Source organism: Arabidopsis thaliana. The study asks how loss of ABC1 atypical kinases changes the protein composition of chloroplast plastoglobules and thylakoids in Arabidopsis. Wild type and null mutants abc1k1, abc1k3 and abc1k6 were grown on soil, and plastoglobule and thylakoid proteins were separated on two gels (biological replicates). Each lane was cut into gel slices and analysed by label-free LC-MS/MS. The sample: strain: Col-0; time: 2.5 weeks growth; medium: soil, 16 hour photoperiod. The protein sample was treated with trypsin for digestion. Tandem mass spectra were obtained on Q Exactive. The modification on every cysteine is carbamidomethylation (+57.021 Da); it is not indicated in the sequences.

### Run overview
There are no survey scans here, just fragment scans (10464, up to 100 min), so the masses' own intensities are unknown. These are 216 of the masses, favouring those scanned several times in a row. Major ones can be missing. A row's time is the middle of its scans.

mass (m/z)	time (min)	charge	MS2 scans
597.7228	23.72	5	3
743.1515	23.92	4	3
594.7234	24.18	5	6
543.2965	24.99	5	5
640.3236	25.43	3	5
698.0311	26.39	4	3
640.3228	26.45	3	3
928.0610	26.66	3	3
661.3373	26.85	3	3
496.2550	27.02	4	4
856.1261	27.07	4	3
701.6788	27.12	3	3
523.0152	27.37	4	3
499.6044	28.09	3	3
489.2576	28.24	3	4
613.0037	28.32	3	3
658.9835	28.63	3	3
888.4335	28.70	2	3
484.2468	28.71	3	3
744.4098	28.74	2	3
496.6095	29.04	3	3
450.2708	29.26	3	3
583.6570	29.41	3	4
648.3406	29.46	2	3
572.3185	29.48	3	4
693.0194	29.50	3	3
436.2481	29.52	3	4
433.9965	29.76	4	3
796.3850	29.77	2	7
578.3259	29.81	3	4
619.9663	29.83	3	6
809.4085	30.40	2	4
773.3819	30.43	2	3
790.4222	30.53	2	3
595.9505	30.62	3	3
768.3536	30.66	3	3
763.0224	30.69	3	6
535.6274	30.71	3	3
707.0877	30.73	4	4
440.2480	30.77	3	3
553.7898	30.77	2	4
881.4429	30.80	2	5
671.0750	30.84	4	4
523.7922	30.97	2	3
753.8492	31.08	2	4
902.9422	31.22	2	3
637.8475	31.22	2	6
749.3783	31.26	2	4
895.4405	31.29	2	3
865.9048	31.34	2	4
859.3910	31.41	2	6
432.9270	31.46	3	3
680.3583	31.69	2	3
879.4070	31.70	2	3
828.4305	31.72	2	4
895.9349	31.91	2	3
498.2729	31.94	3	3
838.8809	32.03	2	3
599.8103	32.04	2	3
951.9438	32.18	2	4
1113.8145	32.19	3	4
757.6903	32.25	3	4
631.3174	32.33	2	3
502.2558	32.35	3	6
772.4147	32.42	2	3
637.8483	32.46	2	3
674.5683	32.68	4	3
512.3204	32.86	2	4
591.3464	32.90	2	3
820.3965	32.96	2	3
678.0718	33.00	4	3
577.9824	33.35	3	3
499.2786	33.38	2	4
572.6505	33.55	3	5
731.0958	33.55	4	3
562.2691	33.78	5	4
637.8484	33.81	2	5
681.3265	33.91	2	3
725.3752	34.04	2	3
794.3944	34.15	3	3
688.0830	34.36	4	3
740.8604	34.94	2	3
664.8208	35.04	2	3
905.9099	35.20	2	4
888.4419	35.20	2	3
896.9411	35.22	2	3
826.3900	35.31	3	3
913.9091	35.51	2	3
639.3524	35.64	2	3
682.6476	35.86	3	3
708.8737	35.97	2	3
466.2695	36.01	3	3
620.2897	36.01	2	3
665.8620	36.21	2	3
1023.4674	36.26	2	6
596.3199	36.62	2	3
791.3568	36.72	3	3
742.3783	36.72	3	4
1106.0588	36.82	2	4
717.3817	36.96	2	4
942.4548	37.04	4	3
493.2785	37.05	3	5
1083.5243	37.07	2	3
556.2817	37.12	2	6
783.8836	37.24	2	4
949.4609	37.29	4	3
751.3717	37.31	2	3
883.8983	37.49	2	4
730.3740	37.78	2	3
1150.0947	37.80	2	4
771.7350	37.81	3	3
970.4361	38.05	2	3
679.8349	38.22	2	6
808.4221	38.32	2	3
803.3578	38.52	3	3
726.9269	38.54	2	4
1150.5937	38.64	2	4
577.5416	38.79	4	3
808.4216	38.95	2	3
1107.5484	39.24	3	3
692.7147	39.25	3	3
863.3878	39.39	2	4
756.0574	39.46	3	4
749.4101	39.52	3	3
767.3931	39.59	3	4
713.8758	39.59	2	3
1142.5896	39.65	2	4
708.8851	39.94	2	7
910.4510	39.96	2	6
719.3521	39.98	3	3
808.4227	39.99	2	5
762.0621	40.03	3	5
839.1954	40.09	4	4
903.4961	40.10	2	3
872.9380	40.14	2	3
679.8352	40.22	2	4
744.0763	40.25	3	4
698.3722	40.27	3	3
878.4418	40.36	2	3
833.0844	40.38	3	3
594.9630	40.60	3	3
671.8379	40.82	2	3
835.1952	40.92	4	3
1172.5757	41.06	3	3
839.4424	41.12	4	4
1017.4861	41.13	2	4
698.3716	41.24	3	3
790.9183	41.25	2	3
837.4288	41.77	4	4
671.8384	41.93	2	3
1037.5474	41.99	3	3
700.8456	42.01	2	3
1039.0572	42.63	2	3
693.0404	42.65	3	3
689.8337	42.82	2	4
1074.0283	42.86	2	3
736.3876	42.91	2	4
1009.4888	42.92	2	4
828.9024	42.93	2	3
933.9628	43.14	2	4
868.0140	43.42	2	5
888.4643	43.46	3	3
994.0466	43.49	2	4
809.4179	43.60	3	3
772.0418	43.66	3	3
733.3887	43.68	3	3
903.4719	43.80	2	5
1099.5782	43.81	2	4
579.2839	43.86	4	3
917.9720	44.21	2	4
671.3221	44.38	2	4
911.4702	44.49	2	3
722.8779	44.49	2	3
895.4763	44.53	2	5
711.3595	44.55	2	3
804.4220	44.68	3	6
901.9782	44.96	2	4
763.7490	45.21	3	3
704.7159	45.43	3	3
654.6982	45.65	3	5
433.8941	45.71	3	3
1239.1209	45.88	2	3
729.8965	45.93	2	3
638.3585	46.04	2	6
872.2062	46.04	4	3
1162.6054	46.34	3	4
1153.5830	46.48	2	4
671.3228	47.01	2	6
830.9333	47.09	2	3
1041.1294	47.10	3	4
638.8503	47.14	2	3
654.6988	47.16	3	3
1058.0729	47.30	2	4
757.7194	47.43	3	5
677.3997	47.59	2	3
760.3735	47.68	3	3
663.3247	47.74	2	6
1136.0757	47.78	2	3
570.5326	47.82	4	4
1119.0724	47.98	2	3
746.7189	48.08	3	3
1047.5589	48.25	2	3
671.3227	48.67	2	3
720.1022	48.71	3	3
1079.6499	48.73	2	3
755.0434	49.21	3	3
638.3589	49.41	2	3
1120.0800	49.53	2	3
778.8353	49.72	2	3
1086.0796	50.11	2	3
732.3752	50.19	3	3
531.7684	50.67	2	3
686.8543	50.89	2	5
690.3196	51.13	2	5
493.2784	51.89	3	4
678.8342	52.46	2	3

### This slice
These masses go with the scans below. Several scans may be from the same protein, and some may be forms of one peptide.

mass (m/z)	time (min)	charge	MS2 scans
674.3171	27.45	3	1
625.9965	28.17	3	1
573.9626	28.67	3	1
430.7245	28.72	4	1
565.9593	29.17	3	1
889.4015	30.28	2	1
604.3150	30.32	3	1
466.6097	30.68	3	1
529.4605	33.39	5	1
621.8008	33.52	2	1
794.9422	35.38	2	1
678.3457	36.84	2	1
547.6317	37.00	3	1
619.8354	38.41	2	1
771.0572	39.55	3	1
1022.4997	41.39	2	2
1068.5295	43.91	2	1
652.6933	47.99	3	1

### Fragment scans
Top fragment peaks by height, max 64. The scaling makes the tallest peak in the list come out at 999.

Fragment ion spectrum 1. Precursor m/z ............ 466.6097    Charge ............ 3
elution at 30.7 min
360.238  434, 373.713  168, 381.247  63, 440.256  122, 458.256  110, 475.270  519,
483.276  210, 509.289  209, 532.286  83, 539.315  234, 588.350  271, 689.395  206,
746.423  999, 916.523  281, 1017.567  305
Marked peaks: 360.238 (y3+) | 373.713 (y7++) | 381.247 (b4+) | 475.270 (y4+) | 509.289 (y10++) | 539.315 (b6+) | 588.350 (y5+) | 689.395 (y6+) | 746.423 (y7+) | 916.523 (y9+) | 1017.567 (y10+)
Top hit: PAIVTGIGTIDGKR
Assignment confidence: confident, 99%
Source protein: Acetyl-coenzyme A carboxylase carboxyl transferase subunit alpha, chloroplastic (CAC3, Q9LD43)

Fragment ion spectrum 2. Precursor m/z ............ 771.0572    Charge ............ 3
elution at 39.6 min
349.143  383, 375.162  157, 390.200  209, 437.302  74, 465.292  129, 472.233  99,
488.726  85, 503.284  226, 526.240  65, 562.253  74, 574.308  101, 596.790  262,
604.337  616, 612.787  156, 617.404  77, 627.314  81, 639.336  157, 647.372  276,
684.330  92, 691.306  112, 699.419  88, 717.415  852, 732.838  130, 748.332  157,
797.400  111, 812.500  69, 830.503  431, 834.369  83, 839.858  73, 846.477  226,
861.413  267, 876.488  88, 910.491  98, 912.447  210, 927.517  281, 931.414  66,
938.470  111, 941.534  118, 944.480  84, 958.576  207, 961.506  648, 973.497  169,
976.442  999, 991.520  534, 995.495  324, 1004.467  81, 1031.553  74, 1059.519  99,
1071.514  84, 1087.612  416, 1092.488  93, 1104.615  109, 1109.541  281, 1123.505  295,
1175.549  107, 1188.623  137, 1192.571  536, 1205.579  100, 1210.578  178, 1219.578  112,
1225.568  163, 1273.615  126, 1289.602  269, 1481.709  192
Marked peaks: 390.200 (y3+) | 488.726 (b9++) | 503.284 (y4+) | 562.253 (b10++) | 604.337 (y5+) | 612.787 (b11++) | 627.314 (b6-CH4SO+) | 684.330 (b7-CH4SO+) | 691.306 (b6+) | 717.415 (y6+) | 748.332 (b7+) | 812.500 (y7-H2O+) | 830.503 (y7+) | 861.413 (b8+) | 912.447 (b9-CH4SO+) | 941.534 (y8-NH3+) | 958.576 (y8+) | 976.442 (b9+) | 1059.519 (b10-CH4SO+) | 1087.612 (y9+) | 1123.505 (b10+) | 1289.602 (b12-CH4SO+)
Top hit: KM[Oxidation]ANETGLDFTEQIITLENK
Assignment confidence: confident, 99%
Source protein: Acetyl-coenzyme A carboxylase carboxyl transferase subunit alpha, chloroplastic (CAC3, Q9LD43)

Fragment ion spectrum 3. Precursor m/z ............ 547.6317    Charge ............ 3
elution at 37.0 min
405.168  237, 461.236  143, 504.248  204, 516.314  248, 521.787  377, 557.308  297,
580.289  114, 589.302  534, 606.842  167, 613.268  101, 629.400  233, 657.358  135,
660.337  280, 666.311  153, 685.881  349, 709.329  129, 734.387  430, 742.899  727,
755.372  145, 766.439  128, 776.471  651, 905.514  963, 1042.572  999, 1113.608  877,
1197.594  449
Marked peaks: 516.314 (y4+) | 521.787 (y8++) | 557.308 (y9++) | 606.842 (y10++) | 629.400 (y5+) | 657.358 (y11++) | 685.881 (y12++) | 734.387 (y13-NH3++) | 742.899 (y13++) | 776.471 (y6+) | 905.514 (y7+) | 1042.572 (y8+) | 1113.608 (y9+)
Top hit: GVNGTVAHEFIIDLR
Assignment confidence: confident, 99%
Source protein: Glycine dehydrogenase (decarboxylating) 1, mitochondrial (GLDP1, Q94B78) (or a close relative)

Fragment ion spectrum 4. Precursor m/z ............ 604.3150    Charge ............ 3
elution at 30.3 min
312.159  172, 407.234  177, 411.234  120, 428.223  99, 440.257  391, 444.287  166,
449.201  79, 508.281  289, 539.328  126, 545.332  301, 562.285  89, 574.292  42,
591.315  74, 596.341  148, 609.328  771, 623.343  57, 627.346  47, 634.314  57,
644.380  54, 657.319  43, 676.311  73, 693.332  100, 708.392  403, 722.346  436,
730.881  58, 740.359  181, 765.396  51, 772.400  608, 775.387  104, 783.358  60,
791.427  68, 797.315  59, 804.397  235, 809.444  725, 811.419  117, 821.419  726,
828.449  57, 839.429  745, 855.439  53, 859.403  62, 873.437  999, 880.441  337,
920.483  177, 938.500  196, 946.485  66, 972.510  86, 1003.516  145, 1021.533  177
Marked peaks: 312.159 (internal-PDV) | 407.234 (y3+) | 428.223 (y7-H2O++) | 508.281 (y4+) | 545.332 (y5-CH4SO+) | 591.315 (y5-H2O+) | 609.328 (y5+) | 708.392 (y6-CH4SO+) | 722.346 (b7-H2O+) | 740.359 (b7+) | 772.400 (y6+) | 809.444 (y7-CH4SO+) | 821.419 (b8-H2O+) | 839.429 (b8+) | 855.439 (y7-H2O+) | 873.437 (y7+) | 920.483 (b9-H2O+) | 938.500 (b9+) | 972.510 (y8+) | 1021.533 (b10-H2O+)
Top hit: ENGVKPDVVTYTTLM[Oxidation]K
Assignment confidence: fairly confident, 90%
Source protein: Pentatricopeptide repeat-containing protein At5g42310, chloroplastic (CRP1, Q8L844)

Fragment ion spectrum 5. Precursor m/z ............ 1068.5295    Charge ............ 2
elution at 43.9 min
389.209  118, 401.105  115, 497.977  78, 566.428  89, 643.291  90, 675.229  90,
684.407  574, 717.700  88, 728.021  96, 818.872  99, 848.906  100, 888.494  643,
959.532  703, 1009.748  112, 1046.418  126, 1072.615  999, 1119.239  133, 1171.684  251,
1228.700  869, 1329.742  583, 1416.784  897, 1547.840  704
Marked peaks: 389.209 (y3+) | 684.407 (y6+) | 888.494 (y8+) | 959.532 (y9+) | 1046.418 (b10-H2O+) | 1072.615 (y10+) | 1171.684 (y11+) | 1228.700 (y12+) | 1329.742 (y13+) | 1416.784 (y14+) | 1547.840 (y15+)
Top hit: GLEECMSTGVLAGFPVVDVR
Assignment confidence: confident, 99%
Source protein: Elongation factor G, chloroplastic (CPEFG, Q9SI75)

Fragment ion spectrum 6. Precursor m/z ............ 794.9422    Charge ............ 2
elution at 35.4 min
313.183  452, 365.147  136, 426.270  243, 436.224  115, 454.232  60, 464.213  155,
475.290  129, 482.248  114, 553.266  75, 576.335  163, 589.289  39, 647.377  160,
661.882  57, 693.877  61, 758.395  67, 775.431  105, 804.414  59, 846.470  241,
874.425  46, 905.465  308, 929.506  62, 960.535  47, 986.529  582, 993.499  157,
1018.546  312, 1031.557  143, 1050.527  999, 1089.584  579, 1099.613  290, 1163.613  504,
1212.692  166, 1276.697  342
Marked peaks: 313.183 (b3+) | 426.270 (b4+) | 475.290 (y5+) | 576.335 (y6+) | 647.377 (y7+) | 693.877 (y14-H2O++) | 775.431 (y8+) | 846.470 (y9+) | 929.506 (y10-CH4SO+) | 986.529 (y11-CH4SO+) | 993.499 (y10+) | 1050.527 (y11+) | 1099.613 (y12-CH4SO+) | 1163.613 (y12+) | 1212.692 (y13-CH4SO+) | 1276.697 (y13+)
Top hit: ALQLLGM[Oxidation]AQATGLSAK
Assignment confidence: confident, 99%
Source protein: Pentatricopeptide repeat-containing protein At5g42310, chloroplastic (CRP1, Q8L844)

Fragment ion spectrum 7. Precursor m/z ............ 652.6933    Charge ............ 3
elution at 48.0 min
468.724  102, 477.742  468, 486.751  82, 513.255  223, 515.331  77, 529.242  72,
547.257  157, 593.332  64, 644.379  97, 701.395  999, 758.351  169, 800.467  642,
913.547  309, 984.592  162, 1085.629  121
Marked peaks: 515.331 (y5+) | 529.242 (b5-H2O+) | 547.257 (b5+) | 644.379 (y6+) | 701.395 (y7+) | 758.351 (b7+) | 800.467 (y8+) | 913.547 (y9+) | 984.592 (y10+) | 1085.629 (y11+)
Top hit: M[Oxidation]NTIAPNLTALVGELVGAR
Assignment confidence: confident, 99%
Source protein: Probable nucleolar protein 5-2 (NOP5-2, Q9MAB3) (or a close relative)

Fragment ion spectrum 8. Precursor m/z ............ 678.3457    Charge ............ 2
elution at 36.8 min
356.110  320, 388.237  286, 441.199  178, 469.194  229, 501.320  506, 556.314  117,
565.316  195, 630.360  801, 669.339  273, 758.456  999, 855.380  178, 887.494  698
Marked peaks: 356.110 (b3+) | 388.237 (y4+) | 441.199 (a4+) | 469.194 (b4+) | 501.320 (y5+) | 556.314 (y10-H2O++) | 565.316 (y10++) | 630.360 (y6+) | 669.339 (precursor-H2O++) | 758.456 (y7+) | 855.380 (b7+) | 887.494 (y8+)
Top hit: [Gln->pyro-Glu]-QDELEKELAAAR
Assignment confidence: confident, 99%
Source protein: Acetyl-coenzyme A carboxylase carboxyl transferase subunit alpha, chloroplastic (CAC3, Q9LD43)

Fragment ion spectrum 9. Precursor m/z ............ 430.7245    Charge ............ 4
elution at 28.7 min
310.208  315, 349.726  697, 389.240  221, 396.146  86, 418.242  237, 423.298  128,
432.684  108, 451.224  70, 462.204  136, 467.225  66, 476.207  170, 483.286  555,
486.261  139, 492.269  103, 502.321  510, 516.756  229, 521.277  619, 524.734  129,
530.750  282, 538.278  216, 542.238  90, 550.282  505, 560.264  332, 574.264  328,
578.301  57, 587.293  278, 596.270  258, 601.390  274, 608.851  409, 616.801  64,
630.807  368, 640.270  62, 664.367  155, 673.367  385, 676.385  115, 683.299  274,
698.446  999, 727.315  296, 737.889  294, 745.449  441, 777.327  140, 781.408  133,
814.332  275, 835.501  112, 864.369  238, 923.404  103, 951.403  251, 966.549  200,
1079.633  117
Marked peaks: 349.726 (y6++) | 389.240 (y3+) | 423.298 (internal-PVLI) | 492.269 (y12+++) | 502.321 (y4+) | 521.277 (y13+++) | 550.282 (y14+++) | 601.390 (y5+) | 608.851 (y10++) | 664.367 (y11-H2O++) | 673.367 (y11++) | 698.446 (y6+) | 737.889 (y12++) | 781.408 (y13++) | 835.501 (y7+) | 966.549 (y8+) | 1079.633 (y9+)
Top hit: ASSEEHLMHPVLIEK
Assignment confidence: confident, 99%
Source protein: Acetyl-coenzyme A carboxylase carboxyl transferase subunit alpha, chloroplastic (CAC3, Q9LD43)

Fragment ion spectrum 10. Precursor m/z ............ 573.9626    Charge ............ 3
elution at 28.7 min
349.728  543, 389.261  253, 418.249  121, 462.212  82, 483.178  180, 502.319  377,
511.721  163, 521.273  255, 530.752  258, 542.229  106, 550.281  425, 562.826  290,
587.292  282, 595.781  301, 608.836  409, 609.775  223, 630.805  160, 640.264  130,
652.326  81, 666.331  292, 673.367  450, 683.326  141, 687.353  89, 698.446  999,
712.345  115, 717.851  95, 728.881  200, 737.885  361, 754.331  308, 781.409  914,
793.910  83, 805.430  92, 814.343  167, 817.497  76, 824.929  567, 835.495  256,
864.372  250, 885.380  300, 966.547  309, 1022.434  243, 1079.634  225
The same neutral mass as scan 9, in a different charge state and at about the same time. The peaks in common include that scan's y8+, y9+, y10++, y11++, y12++, y13++, y13+++ and y14+++.
Marked peaks: 349.728 (y6++) | 418.249 (y7++) | 502.319 (y4+) | 511.721 (b9++) | 521.273 (y13+++) | 550.281 (y14+++) | 608.836 (y10++) | 609.775 (b11++) | 666.331 (b12++) | 673.367 (y11++) | 698.446 (y6+) | 728.881 (y12-H2O++) | 737.885 (y12++) | 754.331 (b7+) | 781.409 (y13++) | 817.497 (y7-H2O+) | 824.929 (y14++) | 835.495 (y7+) | 885.380 (b8+) | 966.547 (y8+) | 1022.434 (b9+) | 1079.634 (y9+)
Top hit: ASSEEHLMHPVLIEK
Assignment confidence: confident, 99%
Source protein: Acetyl-coenzyme A carboxylase carboxyl transferase subunit alpha, chloroplastic (CAC3, Q9LD43)

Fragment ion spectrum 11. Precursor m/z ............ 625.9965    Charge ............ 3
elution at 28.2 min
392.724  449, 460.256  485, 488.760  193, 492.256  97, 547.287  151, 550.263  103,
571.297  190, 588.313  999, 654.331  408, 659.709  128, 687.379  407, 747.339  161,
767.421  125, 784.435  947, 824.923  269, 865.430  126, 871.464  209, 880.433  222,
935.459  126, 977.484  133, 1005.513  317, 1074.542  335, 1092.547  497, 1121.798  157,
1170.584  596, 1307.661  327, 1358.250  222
Marked peaks: 392.724 (y7++) | 460.256 (y4+) | 588.313 (y5+) | 654.331 (y14++) | 687.379 (y6+) | 767.421 (y16++) | 784.435 (y7+) | 824.923 (y17++) | 871.464 (y8+) | 880.433 (y18-NH3++) | 1005.513 (b11+) | 1074.542 (b12-H2O+) | 1092.547 (b12+) | 1170.584 (y13+) | 1307.661 (y14+)
Top hit: VQDLIHGGGGASPVQSPTR
Assignment confidence: confident, 99%
Source protein: O-fucosyltransferase 15 (OFUT15, F4HYR4)

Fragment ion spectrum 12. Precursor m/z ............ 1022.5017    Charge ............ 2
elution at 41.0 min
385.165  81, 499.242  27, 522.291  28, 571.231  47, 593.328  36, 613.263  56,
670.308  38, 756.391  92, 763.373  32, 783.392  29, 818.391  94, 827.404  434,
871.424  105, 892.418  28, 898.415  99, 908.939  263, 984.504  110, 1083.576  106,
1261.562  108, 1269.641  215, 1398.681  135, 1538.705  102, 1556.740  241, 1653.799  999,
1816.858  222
Marked peaks: 522.291 (y4+) | 593.328 (y5+) | 756.391 (y6+) | 818.391 (y15-H2O++) | 827.404 (y15++) | 871.424 (y7+) | 908.939 (y16++) | 984.504 (y8+) | 1083.576 (y9+) | 1269.641 (y11+) | 1398.681 (y12+) | 1556.740 (y14+) | 1653.799 (y15+) | 1816.858 (y16+)
Top hit: VQYPGTEGEVLDYAEFVK
Assignment confidence: confident, 99%
Source protein: Glycine dehydrogenase (decarboxylating) 1, mitochondrial (GLDP1, Q94B78)

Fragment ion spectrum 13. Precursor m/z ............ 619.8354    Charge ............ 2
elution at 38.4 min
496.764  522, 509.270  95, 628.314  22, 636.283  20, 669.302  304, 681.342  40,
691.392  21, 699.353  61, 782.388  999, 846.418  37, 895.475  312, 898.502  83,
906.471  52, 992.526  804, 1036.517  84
Marked peaks: 496.764 (y9++) | 509.270 (y5+) | 628.314 (internal-PILCGS) | 669.302 (y6+) | 782.388 (y7+) | 895.475 (y8+) | 992.526 (y9+)
Top hit: FVPILCGSAFK
Assignment confidence: confident, 99%
Source protein: Elongation factor G, chloroplastic (CPEFG, Q9SI75)

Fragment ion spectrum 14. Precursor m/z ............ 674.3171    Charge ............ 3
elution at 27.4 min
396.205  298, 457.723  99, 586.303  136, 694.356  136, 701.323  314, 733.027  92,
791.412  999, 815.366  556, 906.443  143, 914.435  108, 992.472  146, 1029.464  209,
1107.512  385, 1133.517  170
Marked peaks: 396.205 (y6++) | 457.723 (b8++) | 586.303 (b5+) | 694.356 (y5+) | 701.323 (b6+) | 791.412 (y6+) | 815.366 (b7+) | 914.435 (b8+) | 992.472 (y8+) | 1029.464 (b9+) | 1107.512 (y9+)
Top hit: SRENVDNVDSNPNEIYR
Assignment confidence: fairly confident, 90%
Source protein: hypothetical protein (AT9943_LOCUS18461, A0A7G2F653)

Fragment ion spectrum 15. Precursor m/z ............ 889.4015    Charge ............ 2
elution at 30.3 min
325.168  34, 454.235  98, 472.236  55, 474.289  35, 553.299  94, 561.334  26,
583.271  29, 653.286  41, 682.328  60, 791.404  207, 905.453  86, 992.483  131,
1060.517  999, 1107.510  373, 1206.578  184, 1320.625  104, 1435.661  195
Relative to scan 14, this peptide measures about 243.14 Da lighter. Recurring here: scan 14's y6+, y8+ and y9+.
Marked peaks: 454.235 (internal-PNEI) | 653.286 (b6-H2O+) | 791.404 (y6+) | 905.453 (y7+) | 992.483 (y8+) | 1107.510 (y9+) | 1206.578 (y10+) | 1320.625 (y11+) | 1435.661 (y12+)
Top hit: ENVDNVDSNPNEIYR
Assignment confidence: confident, 99%
Source protein: hypothetical protein (AT9943_LOCUS18461, A0A7G2F653)

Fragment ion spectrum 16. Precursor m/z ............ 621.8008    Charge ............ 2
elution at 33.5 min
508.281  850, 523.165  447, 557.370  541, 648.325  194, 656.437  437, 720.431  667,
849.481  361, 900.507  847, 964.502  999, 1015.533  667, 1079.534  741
Marked peaks: 508.281 (y4+) | 523.165 (b4+) | 557.370 (y5-CH4SO+) | 656.437 (y6-CH4SO+) | 720.431 (y6+) | 849.481 (y7+) | 900.507 (y8-CH4SO+) | 964.502 (y8+) | 1015.533 (y9-CH4SO+) | 1079.534 (y9+)
Top hit: YDDEVITM[Oxidation]LK
Assignment confidence: confident, 99%
Source protein: Serine protease SPPA, chloroplastic (SPPA, Q9C9C0)

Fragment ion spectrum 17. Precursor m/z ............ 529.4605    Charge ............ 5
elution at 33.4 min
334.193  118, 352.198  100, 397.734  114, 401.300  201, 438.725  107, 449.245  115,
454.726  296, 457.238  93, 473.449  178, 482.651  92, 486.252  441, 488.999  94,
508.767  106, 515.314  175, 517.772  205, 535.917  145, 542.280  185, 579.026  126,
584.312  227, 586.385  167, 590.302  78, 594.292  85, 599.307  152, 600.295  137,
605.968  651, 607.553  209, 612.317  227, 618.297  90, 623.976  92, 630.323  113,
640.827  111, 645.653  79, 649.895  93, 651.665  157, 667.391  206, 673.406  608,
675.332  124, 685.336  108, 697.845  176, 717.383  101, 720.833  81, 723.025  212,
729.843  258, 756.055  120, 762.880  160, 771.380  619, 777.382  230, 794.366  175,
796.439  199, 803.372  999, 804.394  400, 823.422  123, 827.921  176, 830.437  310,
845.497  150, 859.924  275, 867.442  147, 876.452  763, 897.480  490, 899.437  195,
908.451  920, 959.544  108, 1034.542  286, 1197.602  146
Marked peaks: 334.193 (y5++) | 352.198 (internal-LTH) | 449.245 (y7++) | 508.767 (y8-H2O++) | 517.772 (y8++) | 535.917 (y12+++) | 590.302 (y9-H2O++) | 599.307 (y9++) | 605.968 (y14+++) | 612.317 (internal-PYLTH) | 651.665 (y15+++) | 667.391 (y5+) | 685.336 (y16+++) | 697.845 (y11-CH4SO++) | 720.833 (y11-H2O++) | 723.025 (y17+++) | 729.843 (y11++) | 771.380 (y12-CH4SO++) | 777.382 (y18+++) | 794.366 (y12-H2O++) | 796.439 (y6+) | 803.372 (y12++) | 827.921 (y13-CH4SO++) | 859.924 (y13++) | 876.452 (y14-CH4SO++) | 897.480 (y7+) | 899.437 (y14-H2O++) | 908.451 (y14++) | 1034.542 (y8+) | 1197.602 (y9+)
Top hit: ESPYLTHPIFNM[Oxidation]YHTEHELLR
Assignment confidence: confident, 99%
Source protein: Glycine dehydrogenase (decarboxylating) 1, mitochondrial (GLDP1, Q94B78) (or a close relative)

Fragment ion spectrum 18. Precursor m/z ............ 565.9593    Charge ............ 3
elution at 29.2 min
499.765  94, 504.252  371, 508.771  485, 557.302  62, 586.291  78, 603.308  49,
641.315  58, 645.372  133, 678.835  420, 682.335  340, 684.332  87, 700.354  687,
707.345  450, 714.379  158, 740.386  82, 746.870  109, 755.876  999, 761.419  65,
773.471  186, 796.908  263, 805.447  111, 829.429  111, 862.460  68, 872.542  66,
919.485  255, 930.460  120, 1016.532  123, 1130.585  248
Marked peaks: 504.252 (y13+++) | 586.291 (y4+) | 678.835 (y11++) | 707.345 (y12++) | 714.379 (y5+) | 746.870 (y13-H2O++) | 755.876 (y13++) | 930.460 (y7+) | 1130.585 (y9+)
Top hit: GKPGPESLTDKYFEK
Assignment confidence: confident, 99%
Source protein: hypothetical protein (AT9943_LOCUS18461, A0A7G2F653)

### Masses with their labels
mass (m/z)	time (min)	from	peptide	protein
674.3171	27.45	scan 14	SRENVDNVDSNPNEIYR	hypothetical protein (A0A7G2F653)
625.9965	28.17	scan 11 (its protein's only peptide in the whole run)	VQDLIHGGGGASPVQSPTR	OFUT15 (rests on one peptide)
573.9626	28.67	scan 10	ASSEEHLMHPVLIEK	CAC3
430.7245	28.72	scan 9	ASSEEHLMHPVLIEK	CAC3
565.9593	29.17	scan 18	GKPGPESLTDKYFEK	hypothetical protein (A0A7G2F653)
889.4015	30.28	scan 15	ENVDNVDSNPNEIYR	hypothetical protein (A0A7G2F653)
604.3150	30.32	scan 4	ENGVKPDVVTYTTLM[Oxidation]K	CRP1
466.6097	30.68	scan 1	PAIVTGIGTIDGKR	CAC3
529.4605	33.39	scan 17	ESPYLTHPIFNM[Oxidation]YHTEHELLR	GLDP1 (or a close relative)
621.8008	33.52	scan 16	YDDEVITM[Oxidation]LK	SPPA
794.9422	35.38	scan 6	ALQLLGM[Oxidation]AQATGLSAK	CRP1
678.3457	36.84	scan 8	[Gln->pyro-Glu]-QDELEKELAAAR	CAC3
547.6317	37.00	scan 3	GVNGTVAHEFIIDLR	GLDP1 (or a close relative)
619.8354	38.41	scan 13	FVPILCGSAFK	CPEFG
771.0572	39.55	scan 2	KM[Oxidation]ANETGLDFTEQIITLENK	CAC3
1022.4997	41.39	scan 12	VQYPGTEGEVLDYAEFVK	GLDP1
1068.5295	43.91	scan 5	GLEECMSTGVLAGFPVVDVR	CPEFG
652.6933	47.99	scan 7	M[Oxidation]NTIAPNLTALVGELVGAR	NOP5-2 (or a close relative)

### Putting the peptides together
- Scans 1, 2, 8, 9 and 10: 4 peptides of Acetyl-coenzyme A carboxylase carboxyl transferase subunit alpha, chloroplastic (CAC3, Q9LD43). These scans cover residues 116-135, 188-201, 501-515 and 723-734 of its 769 residues.
- Scans 3, 12 and 17: 3 peptides of Glycine dehydrogenase (decarboxylating) 1, mitochondrial (GLDP1, Q94B78). These scans cover residues 284-301, 536-556 and 877-891 of its 1037 residues. 2 of the peptides could also come from a close relative.
- Scans 4 and 6: 2 peptides of Pentatricopeptide repeat-containing protein At5g42310, chloroplastic (CRP1, Q8L844). These scans cover residues 288-303 and 647-662 of its 709 residues.
- Scans 5 and 13: 2 peptides of Elongation factor G, chloroplastic (CPEFG, Q9SI75). These scans cover residues 340-350 and 631-650 of its 783 residues.
- Scans 14, 15 and 18: 3 peptides of hypothetical protein (AT9943_LOCUS18461, A0A7G2F653). These scans cover residues 807-838 of its 1016 residues.